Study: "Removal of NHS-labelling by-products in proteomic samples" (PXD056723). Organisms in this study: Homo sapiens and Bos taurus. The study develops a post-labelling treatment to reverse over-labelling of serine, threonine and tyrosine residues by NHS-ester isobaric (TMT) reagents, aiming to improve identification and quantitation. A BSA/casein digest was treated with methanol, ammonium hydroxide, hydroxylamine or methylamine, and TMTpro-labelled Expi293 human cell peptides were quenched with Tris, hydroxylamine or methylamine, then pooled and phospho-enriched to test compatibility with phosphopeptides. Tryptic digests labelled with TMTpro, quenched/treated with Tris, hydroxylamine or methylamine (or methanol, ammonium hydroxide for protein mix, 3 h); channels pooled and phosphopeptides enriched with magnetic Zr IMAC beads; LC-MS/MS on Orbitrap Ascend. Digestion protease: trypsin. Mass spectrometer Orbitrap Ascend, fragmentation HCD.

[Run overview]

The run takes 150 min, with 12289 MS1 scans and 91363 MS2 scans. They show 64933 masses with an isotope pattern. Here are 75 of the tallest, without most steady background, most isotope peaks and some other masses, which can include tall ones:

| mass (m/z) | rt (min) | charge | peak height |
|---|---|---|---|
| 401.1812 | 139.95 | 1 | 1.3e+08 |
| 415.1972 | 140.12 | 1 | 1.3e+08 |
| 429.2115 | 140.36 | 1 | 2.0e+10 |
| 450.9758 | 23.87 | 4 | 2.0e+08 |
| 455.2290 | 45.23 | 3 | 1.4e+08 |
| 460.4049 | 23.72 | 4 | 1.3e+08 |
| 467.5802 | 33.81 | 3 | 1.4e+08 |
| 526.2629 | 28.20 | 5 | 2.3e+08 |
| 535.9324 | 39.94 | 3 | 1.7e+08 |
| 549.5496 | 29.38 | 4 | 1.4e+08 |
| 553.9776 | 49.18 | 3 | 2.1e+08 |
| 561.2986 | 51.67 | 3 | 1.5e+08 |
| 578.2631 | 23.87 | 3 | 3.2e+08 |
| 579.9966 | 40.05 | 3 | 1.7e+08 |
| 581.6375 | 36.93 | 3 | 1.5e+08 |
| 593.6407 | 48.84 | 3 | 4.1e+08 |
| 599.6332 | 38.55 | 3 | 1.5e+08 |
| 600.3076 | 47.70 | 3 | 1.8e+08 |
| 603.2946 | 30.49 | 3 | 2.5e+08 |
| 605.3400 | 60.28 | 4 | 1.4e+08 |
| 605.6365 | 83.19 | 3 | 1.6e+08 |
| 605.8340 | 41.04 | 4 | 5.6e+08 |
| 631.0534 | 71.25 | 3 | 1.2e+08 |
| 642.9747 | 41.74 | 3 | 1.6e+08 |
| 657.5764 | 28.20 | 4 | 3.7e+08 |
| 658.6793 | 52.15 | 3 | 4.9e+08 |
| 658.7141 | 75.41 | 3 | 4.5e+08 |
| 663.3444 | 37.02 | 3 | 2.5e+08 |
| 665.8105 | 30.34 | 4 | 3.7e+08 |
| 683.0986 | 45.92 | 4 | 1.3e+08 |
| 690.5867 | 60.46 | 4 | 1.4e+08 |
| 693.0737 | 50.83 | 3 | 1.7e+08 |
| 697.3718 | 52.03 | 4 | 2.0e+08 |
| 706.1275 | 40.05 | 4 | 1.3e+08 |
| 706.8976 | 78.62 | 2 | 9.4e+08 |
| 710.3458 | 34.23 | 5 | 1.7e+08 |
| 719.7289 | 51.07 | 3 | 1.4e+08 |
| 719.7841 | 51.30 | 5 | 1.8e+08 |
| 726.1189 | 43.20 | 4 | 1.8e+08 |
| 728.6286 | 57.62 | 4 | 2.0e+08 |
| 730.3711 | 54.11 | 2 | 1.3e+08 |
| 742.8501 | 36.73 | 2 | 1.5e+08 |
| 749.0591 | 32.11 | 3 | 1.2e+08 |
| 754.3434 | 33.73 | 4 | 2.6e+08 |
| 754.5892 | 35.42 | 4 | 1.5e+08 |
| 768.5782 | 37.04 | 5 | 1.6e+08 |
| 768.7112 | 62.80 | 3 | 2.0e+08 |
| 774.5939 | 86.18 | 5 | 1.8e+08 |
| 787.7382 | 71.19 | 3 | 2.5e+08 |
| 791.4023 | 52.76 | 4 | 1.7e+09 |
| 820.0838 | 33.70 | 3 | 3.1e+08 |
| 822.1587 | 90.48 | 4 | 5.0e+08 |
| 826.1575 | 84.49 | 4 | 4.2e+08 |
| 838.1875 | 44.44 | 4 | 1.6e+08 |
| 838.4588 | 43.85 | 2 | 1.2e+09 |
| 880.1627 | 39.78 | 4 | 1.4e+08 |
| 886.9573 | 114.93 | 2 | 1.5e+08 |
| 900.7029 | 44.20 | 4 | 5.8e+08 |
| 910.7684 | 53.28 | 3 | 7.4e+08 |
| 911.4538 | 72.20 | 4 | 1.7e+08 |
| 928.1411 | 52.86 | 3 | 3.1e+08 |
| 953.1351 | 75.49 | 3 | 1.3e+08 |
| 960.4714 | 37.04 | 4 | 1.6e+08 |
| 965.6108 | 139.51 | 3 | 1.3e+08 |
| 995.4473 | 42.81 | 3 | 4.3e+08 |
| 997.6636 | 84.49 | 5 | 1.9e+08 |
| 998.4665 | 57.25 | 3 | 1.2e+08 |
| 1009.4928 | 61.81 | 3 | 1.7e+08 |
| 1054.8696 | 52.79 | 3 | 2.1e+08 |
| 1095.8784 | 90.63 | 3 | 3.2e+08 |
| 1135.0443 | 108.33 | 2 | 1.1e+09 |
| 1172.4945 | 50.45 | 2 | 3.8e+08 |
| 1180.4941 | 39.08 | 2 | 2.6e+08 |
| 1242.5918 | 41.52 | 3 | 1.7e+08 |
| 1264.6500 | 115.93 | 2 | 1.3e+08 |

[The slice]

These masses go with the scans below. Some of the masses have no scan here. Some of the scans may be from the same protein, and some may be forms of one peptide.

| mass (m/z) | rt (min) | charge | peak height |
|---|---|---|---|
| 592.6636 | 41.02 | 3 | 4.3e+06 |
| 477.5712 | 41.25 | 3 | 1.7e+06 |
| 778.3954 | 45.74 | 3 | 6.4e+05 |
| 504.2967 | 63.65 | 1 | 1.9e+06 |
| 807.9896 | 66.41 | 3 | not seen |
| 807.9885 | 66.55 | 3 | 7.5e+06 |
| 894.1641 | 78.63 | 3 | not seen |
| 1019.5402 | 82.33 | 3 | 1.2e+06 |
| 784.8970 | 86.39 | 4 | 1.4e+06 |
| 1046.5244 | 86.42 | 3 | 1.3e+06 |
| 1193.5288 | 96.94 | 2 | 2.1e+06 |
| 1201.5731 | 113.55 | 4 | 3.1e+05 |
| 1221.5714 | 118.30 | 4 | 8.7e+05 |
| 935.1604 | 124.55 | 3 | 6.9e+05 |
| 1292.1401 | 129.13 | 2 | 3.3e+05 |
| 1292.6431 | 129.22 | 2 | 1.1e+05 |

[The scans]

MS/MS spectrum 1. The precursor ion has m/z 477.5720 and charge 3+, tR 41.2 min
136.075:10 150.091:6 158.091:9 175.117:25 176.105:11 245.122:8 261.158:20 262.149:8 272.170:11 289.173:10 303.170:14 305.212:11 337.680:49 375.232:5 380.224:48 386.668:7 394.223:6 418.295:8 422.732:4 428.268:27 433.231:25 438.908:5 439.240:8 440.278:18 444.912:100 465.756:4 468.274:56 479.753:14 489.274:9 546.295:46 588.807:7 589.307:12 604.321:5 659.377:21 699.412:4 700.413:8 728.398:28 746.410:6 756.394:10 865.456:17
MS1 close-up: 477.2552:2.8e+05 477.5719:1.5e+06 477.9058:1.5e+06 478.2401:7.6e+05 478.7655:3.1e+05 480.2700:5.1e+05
ID: [+304.2071]-YHS[+79.9663]LGNISR
Certainty: 99%
From: Dystrophia myotonica WD repeat-containing protein (DMWD, Q09019)
Fragment matches: p-H3PO4+++ = 444.912, b1+ = 468.274, b3-H3PO4++ = 337.680, y5+ = 546.295, y7-H3PO4+ = 728.398, y1+ = 175.117, y8-H3PO4++ = 433.231, y6+ = 659.377, a1+ = 440.278, y8-H3PO4+ = 865.456, b2++ = 303.170, b6-H3PO4++ = 479.753, whole tag = 305.212, imm. Y = 136.075, y4+ = 489.274, y1-NH3+ = 158.091, y2+ = 262.149, y2-NH3+ = 245.122, b3++ = 386.668, b4-H3PO4++ = 394.223, y3+ = 375.232, b5-H3PO4++ = 422.732

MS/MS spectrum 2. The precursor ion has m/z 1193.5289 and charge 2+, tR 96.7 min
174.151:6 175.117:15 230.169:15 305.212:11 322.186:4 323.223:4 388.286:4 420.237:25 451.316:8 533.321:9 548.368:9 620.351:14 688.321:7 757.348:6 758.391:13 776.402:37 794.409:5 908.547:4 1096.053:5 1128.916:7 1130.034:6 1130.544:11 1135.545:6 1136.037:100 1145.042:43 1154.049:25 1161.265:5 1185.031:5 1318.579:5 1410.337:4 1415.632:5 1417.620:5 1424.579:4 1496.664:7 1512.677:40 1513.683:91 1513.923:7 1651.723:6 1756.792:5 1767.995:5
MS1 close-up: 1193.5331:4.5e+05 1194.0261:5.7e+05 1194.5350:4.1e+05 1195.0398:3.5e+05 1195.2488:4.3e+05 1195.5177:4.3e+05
ID: [+304.2071]-DLSSS[+79.9663]PPGPYGQEMYAFR
Certainty: 75%
Other candidates: [+304.2071]-DLSS[+79.9663]SPPGPYGQEMYAFR (confidence 15%)
Positional isomers that this scan does not fully resolve.
From: 5'-AMP-activated protein kinase subunit beta-2 (PRKAB2, O43741)
Fragment matches for the leading candidate: y13+ = 1512.677, b5-H3PO4+ = 776.402, b1+ = 420.237, y1+ = 175.117, b3+ = 620.351, whole tag = 305.212, b2+ = 533.321, y12+ = 1415.632, y11+ = 1318.579, y2+ = 322.186

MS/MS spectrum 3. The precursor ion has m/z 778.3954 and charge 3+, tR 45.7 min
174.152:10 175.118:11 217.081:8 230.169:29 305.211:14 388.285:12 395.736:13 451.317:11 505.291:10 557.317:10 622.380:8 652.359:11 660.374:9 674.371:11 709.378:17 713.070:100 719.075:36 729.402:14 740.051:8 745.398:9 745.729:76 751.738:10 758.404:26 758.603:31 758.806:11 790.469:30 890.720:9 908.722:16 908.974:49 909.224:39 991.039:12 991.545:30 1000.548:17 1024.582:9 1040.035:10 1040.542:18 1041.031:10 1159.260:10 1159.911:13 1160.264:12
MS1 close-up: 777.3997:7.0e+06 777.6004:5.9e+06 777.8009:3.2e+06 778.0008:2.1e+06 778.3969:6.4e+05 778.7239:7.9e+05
ID: [+304.2071]-SLS[+79.9663]RS[+79.9663]NSLPHPAGGGK[+304.2071]
Certainty: 20%
Other candidates: [+304.2071]-S[+79.9663]LSRS[+79.9663]NSLPHPAGGGK[+304.2071] (confidence 15%); [+304.2071]-S[+79.9663]LSRSNS[+79.9663]LPHPAGGGK[+304.2071] (confidence 15%); [+304.2071]-SLS[+79.9663]RSNS[+79.9663]LPHPAGGGK[+304.2071] (confidence 15%)
Positional isomers that this scan does not fully resolve.
From: Dystrophia myotonica WD repeat-containing protein (DMWD, Q09019), if the peptide is right
Fragment matches for the leading candidate: p-H3PO4+++ = 745.729, y6+ = 790.469, whole tag = 305.211, y6++ = 395.736, y1+ = 451.317, y8+ = 1024.582, y4+ = 622.380

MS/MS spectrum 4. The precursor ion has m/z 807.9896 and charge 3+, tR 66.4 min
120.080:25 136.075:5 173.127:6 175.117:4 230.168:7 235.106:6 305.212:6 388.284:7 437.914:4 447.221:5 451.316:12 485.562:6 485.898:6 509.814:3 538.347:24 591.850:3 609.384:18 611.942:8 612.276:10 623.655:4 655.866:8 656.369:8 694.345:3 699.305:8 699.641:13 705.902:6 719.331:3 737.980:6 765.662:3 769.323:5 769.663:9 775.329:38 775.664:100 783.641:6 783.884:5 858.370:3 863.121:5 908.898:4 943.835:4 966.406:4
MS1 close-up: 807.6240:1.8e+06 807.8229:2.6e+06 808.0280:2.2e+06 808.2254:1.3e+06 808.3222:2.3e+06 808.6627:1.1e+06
ID: [+42.0106]-ADFDTYDDRAYSSFGGGRGS[+79.9663]R
Certainty: 15%
Other candidates: [+42.0106]-ADFDTYDDRAYSS[+79.9663]FGGGRGSR (confidence 15%); [+42.0106]-ADFDTYDDRAYS[+79.9663]SFGGGRGSR (confidence 15%); [+42.0106]-ADFDTYDDRAY[+79.9663]SSFGGGRGSR (confidence 10%)
Positional isomers that this scan does not fully resolve.
From: Eukaryotic translation initiation factor 4H (EIF4H, Q15056), if the peptide is right
Fragment matches for the leading candidate: p-H3PO4+++ isotope = 775.664, p-H3PO4+++ = 775.329, imm. F = 120.080, imm. Y = 136.075, y1+ = 175.117, y17++ = 966.406, y13++ = 719.331

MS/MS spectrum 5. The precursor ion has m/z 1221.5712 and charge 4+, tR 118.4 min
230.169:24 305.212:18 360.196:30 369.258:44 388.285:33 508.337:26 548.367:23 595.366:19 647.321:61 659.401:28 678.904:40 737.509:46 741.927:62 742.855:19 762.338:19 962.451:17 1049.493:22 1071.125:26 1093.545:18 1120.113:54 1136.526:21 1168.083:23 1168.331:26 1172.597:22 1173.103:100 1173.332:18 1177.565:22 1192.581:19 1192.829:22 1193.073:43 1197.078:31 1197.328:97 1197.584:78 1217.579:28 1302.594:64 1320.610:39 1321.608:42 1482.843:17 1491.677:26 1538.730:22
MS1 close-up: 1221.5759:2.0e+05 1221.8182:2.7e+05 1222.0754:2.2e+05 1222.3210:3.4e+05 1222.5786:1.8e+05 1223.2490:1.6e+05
ID: [+304.2071]-K[+304.2071]PLFFDGS[+79.9663]PEK[+304.2071]PPEDDSDSLTTS[+79.9663]PSSSSLDTWGAGR
Certainty: 55%
Other candidates: [+304.2071]-K[+304.2071]PLFFDGS[+79.9663]PEK[+304.2071]PPEDDSDS[+79.9663]LTTSPSSSSLDTWGAGR (confidence 10%); [+304.2071]-K[+304.2071]PLFFDGS[+79.9663]PEK[+304.2071]PPEDDSDSLTTSPS[+79.9663]SSSLDTWGAGR (confidence 5%); [+304.2071]-K[+304.2071]PLFFDGS[+79.9663]PEK[+304.2071]PPEDDS[+79.9663]DSLTTSPSSSSLDTWGAGR (confidence 5%)
Positional isomers that this scan does not fully resolve.
From: SAM and SH3 domain-containing protein 1 (SASH1, O94885), if the peptide is right
Fragment matches for the leading candidate: p-H3PO4++++ isotope = 1197.328, p-H3PO4++++ 2nd isotope = 1197.584, y13-H2O+ = 1302.594, b8-H3PO4++ = 741.927, y6+ = 647.321, b11++ = 1120.113, b1+ = 737.509, b1++ = 369.258, y13+ isotope = 1321.608, b6++ = 678.904, y13+ = 1320.610, p-H3PO4++++ = 1197.078, y4+ = 360.196, int(PEK[+304.2071]) = 659.401, b11-H3PO4++ = 1071.125, y10+ = 1049.493, y11+ = 1136.526, y7+ = 762.338, whole tag = 305.212, y9+ = 962.451, b8-H3PO4+ = 1482.843

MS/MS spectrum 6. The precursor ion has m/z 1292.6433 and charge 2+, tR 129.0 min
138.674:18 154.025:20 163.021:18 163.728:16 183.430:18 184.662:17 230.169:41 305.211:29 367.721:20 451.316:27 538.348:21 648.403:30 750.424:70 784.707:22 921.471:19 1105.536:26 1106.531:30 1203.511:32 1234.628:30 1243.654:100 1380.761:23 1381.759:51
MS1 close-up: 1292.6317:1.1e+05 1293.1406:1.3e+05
ID: [+304.2071]-IMVGS[+79.9663]TDDPSVFSLPDSK[+304.2071] via the M+1 peak
Certainty: 60%
Other candidates: [+304.2071]-IMVGST[+79.9663]DDPSVFSLPDSK[+304.2071] via the M+1 peak (confidence 30%)
Positional isomers that this scan does not fully resolve.
From: 5'-AMP-activated protein kinase subunit beta-2 (PRKAB2, O43741)
Fragment matches for the leading candidate: y4+ = 750.424, y10+ isotope = 1381.759, b8+ = 1203.511, b8-H3PO4+ isotope = 1106.531, b3+ = 648.403, whole tag = 305.211, y1+ = 451.316, b8-H3PO4+ = 1105.536, y10+ = 1380.761, y2+ = 538.348

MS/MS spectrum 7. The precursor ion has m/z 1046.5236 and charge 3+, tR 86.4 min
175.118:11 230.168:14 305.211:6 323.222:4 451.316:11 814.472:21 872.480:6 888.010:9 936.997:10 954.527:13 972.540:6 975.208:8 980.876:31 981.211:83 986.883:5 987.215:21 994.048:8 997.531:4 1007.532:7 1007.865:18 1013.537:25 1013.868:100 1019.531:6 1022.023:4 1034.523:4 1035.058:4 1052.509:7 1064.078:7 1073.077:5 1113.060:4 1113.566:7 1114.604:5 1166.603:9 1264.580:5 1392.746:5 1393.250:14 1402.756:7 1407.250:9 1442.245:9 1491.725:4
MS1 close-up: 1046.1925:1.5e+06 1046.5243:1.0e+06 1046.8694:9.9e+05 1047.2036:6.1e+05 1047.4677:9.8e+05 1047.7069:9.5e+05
ID: [+304.2071]-RVS[+79.9663]QDLEVEK[+304.2071]PDAS[+79.9663]PTSLQLR via the M+1 peak
Certainty: 90%
From: SAM and SH3 domain-containing protein 1 (SASH1, O94885)
Fragment matches: p-H3PO4+++ isotope = 1013.868, p-H3PO4+++ = 1013.537, y7+ = 814.472, y9-H3PO4+ = 954.527, y1+ = 175.118, b10++ = 936.997, y11-H3PO4+ = 1166.603, b10-H3PO4++ = 888.010, b12-H3PO4++ = 994.048, b14-H3PO4++ isotope = 1113.566, y9+ = 1052.509, whole tag = 305.211, b5-H3PO4+ = 872.480, b7-H3PO4+ = 1114.604, y11+ = 1264.580, b12-NH3++ = 1034.523, b14-H3PO4++ = 1113.060

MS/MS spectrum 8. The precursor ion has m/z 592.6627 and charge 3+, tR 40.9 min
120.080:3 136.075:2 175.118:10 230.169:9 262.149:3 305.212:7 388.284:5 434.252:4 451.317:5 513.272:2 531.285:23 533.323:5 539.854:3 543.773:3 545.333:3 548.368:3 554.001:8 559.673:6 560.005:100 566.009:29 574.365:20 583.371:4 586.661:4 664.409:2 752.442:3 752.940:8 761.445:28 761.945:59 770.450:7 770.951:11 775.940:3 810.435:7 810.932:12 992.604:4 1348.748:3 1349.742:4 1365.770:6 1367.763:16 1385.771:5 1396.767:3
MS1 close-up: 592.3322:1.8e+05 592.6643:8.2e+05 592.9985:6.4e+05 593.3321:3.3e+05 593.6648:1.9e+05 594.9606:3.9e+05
ID: [+304.2071]-EVIK[+304.2071]S[+79.9663]PTASR
Certainty: 99%
From: SAM and SH3 domain-containing protein 1 (SASH1, O94885)
Fragment matches: p-H3PO4+++ = 560.005, y5+ = 531.285, b5-H3PO4++ = 574.365, y1+ = 175.118, whole tag = 305.212, int(IK[+304.2071]S[+79.9663]P) = 810.435, b2+ = 533.323, b1+ = 434.252, p-H2O+++ = 586.661, b9-H3PO4++ = 752.442, b4++ = 539.854, y2+ = 262.149, y5-H2O+ = 513.272

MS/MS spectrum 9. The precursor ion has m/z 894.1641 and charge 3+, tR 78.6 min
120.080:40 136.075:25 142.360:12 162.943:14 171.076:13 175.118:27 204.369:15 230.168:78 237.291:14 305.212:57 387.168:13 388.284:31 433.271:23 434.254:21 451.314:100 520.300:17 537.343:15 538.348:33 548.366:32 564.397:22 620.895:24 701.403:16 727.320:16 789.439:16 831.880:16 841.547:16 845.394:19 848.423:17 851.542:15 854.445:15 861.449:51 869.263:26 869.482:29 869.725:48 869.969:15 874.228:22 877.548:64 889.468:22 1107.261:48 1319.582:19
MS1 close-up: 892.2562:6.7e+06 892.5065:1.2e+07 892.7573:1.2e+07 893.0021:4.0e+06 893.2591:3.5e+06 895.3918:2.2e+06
ID: no reliable match

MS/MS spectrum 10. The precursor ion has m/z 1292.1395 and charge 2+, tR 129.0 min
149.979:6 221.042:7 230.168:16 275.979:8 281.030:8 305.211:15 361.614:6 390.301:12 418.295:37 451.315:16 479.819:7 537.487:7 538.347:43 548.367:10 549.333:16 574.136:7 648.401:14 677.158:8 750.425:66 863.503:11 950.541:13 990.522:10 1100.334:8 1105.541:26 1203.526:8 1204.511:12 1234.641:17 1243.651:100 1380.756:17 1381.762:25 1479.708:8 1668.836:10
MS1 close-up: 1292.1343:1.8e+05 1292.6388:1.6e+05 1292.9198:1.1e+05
ID: [+304.2071]-IMVGS[+79.9663]TDDPSVFSLPDSK[+304.2071]
Certainty: 70%
Other candidates: [+304.2071]-IMVGST[+79.9663]DDPSVFSLPDSK[+304.2071] (confidence 30%)
Positional isomers that this scan does not fully resolve.
From: 5'-AMP-activated protein kinase subunit beta-2 (PRKAB2, O43741)
Fragment matches for the leading candidate: y4+ = 750.425, y2+ = 538.347, b1+ = 418.295, b8-H3PO4+ = 1105.541, y10+ isotope = 1381.762, y10+ = 1380.756, b2+ = 549.333, y1+ = 451.315, whole tag = 305.211, b3+ = 648.401, y6+ = 950.541, a1+ = 390.301, y5+ = 863.503, b7-H3PO4+ = 990.522, b8+ = 1203.526

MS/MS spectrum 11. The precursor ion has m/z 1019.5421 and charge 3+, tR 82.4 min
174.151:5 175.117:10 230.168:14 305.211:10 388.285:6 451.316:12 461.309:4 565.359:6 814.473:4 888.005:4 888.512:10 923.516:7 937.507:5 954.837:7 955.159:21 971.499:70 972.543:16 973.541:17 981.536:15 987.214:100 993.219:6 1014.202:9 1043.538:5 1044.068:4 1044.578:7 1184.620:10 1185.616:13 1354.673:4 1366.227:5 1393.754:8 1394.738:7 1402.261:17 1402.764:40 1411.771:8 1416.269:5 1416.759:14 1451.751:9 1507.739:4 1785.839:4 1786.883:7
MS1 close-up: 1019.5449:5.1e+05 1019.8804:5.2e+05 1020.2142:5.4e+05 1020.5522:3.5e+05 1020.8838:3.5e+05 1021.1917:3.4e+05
ID: [+304.2071]-RVS[+79.9663]QDLEVEK[+304.2071]PDASPTSLQLR
Certainty: 90%
From: SAM and SH3 domain-containing protein 1 (SASH1, O94885)
Fragment matches: y9+ isotope = 973.541, y9+ = 972.543, y11+ isotope = 1185.616, y11+ = 1184.620, y1+ = 175.117, whole tag = 305.211, y16++ isotope = 1044.578, b10-H3PO4++ = 888.005, y16++ = 1044.068, b1+ = 461.309, y7+ = 814.473

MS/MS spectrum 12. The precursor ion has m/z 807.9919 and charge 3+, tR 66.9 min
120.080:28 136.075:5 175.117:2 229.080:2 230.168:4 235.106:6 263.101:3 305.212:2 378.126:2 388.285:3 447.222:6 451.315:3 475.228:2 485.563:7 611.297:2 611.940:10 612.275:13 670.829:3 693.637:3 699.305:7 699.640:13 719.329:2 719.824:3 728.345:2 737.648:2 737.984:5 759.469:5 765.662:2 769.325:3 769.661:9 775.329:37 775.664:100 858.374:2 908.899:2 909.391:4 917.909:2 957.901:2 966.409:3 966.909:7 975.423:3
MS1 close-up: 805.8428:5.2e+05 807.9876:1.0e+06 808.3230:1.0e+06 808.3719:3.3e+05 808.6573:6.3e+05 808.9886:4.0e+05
ID: [+42.0106]-ADFDTYDDRAYSSFGGGRGS[+79.9663]R
Certainty: 30%
Other candidates: [+42.0106]-ADFDTYDDRAYS[+79.9663]SFGGGRGSR (confidence 25%); [+42.0106]-ADFDTYDDRAYSS[+79.9663]FGGGRGSR (confidence 25%); [+42.0106]-ADFDTYDDRAY[+79.9663]SSFGGGRGSR (confidence 10%)
Positional isomers that this scan does not fully resolve.
From: Eukaryotic translation initiation factor 4H (EIF4H, Q15056)
Fragment matches for the leading candidate: p-H3PO4+++ isotope = 775.664, p-H3PO4+++ = 775.329, imm. F = 120.080, imm. Y = 136.075, y13++ isotope = 719.824, y17++ = 966.409, b2+ = 229.080, y13++ = 719.329, y1+ = 175.117, y17-NH3++ = 957.901, y10-H3PO4++ = 475.228

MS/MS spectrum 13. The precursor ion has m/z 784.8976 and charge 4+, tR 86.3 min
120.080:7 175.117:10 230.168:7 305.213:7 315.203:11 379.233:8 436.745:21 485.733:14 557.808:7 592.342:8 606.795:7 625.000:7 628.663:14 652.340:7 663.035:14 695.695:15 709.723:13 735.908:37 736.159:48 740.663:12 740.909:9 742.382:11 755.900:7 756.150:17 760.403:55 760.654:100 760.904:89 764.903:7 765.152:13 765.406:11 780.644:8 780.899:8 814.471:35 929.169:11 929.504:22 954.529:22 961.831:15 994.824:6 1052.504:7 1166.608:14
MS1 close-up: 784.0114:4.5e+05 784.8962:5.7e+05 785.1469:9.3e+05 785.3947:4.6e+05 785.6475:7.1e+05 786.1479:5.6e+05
Relative to scan 11, the neutral mass is about 79.96 Da heavier. Shared peaks include that scan's y1+ and y7+. Shifted by that mass: that scan's y9+ to 1052.504.
ID: [+304.2071]-RVS[+79.9663]QDLEVEK[+304.2071]PDAS[+79.9663]PTSLQLR
Certainty: 90%
From: SAM and SH3 domain-containing protein 1 (SASH1, O94885)
Fragment matches: p-H3PO4++++ isotope = 760.654, p-H3PO4++++ 2nd isotope = 760.904, p-H3PO4++++ = 760.403, y7+ = 814.471, y9-H3PO4+ = 954.529, b5-H3PO4++ = 436.745, b12+++ = 695.695, b5++ = 485.733, y11-H3PO4+ = 1166.608, b3-H3PO4++ = 315.203, y1+ = 175.117, p-NH3++++ = 780.644, p-NH3++++ isotope = 780.899, b4-H3PO4++ = 379.233, b10+++ = 625.000, b7-H3PO4++ = 557.808, b7++ = 606.795, y9+ = 1052.504, whole tag = 305.213

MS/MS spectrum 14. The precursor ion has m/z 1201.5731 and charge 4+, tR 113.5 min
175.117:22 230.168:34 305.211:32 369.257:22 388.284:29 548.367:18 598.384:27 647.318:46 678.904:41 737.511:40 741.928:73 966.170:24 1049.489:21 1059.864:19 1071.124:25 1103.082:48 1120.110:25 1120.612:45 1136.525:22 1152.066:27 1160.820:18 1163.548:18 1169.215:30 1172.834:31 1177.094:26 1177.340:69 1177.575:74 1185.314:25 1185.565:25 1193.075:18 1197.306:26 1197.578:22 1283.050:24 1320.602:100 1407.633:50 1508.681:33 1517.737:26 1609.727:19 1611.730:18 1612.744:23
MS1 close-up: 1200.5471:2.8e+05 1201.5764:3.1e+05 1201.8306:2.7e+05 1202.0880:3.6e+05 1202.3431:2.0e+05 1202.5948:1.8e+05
ID: [+304.2071]-K[+304.2071]PLFFDGS[+79.9663]PEK[+304.2071]PPEDDSDSLTTSPSSSSLDTWGAGR
Certainty: 90%
From: SAM and SH3 domain-containing protein 1 (SASH1, O94885)
Fragment matches: y13+ = 1320.602, b8-H3PO4++ = 741.928, p-H3PO4++++ isotope = 1177.340, y14+ = 1407.633, y6+ = 647.318, b11++ isotope = 1120.612, b6++ = 678.904, b1+ = 737.511, y15+ = 1508.681, whole tag = 305.211, p-H3PO4++++ = 1177.094, b11-H3PO4++ = 1071.124, b11++ = 1120.110, y25++ = 1283.050, y1+ = 175.117, b1++ = 369.257, y11+ = 1136.525, y10+ = 1049.489, y16+ = 1609.727

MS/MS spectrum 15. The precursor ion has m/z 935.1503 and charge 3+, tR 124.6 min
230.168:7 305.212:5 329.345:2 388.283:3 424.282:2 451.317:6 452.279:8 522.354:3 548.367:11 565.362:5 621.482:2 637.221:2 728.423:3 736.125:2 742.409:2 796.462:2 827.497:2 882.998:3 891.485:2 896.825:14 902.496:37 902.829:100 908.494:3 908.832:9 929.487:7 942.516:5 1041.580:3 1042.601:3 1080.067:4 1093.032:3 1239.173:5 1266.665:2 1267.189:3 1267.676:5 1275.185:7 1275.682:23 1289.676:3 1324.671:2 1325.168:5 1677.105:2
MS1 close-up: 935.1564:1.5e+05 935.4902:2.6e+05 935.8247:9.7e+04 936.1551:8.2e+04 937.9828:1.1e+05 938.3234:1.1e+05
ID: [+304.2071]-FIYVDVLS[+79.9663]EDEEK[+304.2071]PK[+304.2071]
Certainty: 90%
From: SAM and SH3 domain-containing protein 1 (SASH1, O94885)
Fragment matches: p-H3PO4+++ isotope = 902.829, p-H3PO4+++ = 902.496, y2+ = 548.367, b1+ = 452.279, p-NH3+++ = 929.487, y1+ = 451.317, b5+ = 942.516, whole tag = 305.212, b2+ = 565.362, b3+ = 728.423, b6+ = 1041.580, a1+ = 424.282, b4+ = 827.497

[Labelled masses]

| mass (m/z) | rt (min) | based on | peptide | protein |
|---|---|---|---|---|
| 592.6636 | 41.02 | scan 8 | [+304.2071]-EVIK[+304.2071]S[+79.9663]PTASR | SASH1 |
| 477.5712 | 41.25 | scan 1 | [+304.2071]-YHS[+79.9663]LGNISR | DMWD |
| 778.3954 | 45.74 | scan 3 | [+304.2071]-SLS[+79.9663]RS[+79.9663]NSLPHPAGGGK[+304.2071] (only a guess) | DMWD, if the peptide is right |
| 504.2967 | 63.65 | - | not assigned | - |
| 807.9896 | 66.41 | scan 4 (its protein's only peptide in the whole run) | [+42.0106]-ADFDTYDDRAYSSFGGGRGS[+79.9663]R (only a guess) | EIF4H, if the peptide is right (rests on one peptide) |
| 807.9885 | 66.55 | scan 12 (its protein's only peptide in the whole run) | [+42.0106]-ADFDTYDDRAYSSFGGGRGS[+79.9663]R (site uncertain) | EIF4H (rests on one peptide) |
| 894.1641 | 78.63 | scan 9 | not assigned | - |
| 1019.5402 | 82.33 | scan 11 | [+304.2071]-RVS[+79.9663]QDLEVEK[+304.2071]PDASPTSLQLR | SASH1 |
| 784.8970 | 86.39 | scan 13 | [+304.2071]-RVS[+79.9663]QDLEVEK[+304.2071]PDAS[+79.9663]PTSLQLR | SASH1 |
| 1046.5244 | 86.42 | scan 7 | [+304.2071]-RVS[+79.9663]QDLEVEK[+304.2071]PDAS[+79.9663]PTSLQLR via the M+1 peak | SASH1 |
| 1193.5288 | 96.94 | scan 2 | [+304.2071]-DLSSS[+79.9663]PPGPYGQEMYAFR (site uncertain) | PRKAB2 |
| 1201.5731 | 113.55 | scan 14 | [+304.2071]-K[+304.2071]PLFFDGS[+79.9663]PEK[+304.2071]PPEDDSDSLTTSPSSSSLDTWGAGR | SASH1 |
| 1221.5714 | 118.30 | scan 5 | [+304.2071]-K[+304.2071]PLFFDGS[+79.9663]PEK[+304.2071]PPEDDSDSLTTS[+79.9663]PSSSSLDTWGAGR (uncertain) | SASH1, if the peptide is right |
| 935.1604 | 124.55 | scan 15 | [+304.2071]-FIYVDVLS[+79.9663]EDEEK[+304.2071]PK[+304.2071] | SASH1 |
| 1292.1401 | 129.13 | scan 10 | [+304.2071]-IMVGS[+79.9663]TDDPSVFSLPDSK[+304.2071] (site uncertain) | PRKAB2 |
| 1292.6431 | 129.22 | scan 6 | [+304.2071]-IMVGS[+79.9663]TDDPSVFSLPDSK[+304.2071] via the M+1 peak (site uncertain) | PRKAB2 |

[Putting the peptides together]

- Scans 2, 6 and 10: 2 peptides of 5'-AMP-activated protein kinase subunit beta-2 (PRKAB2, O43741). These scans cover residues 35-52 and 180-197 of its 272 residues.
- Scans 7, 8, 11, 13, 14 and 15: 4 peptides of SAM and SH3 domain-containing protein 1 (SASH1, O94885). These scans cover residues 88-108, 313-348, 438-447 and 607-621 of its 1247 residues. Scan 5 may belong here too.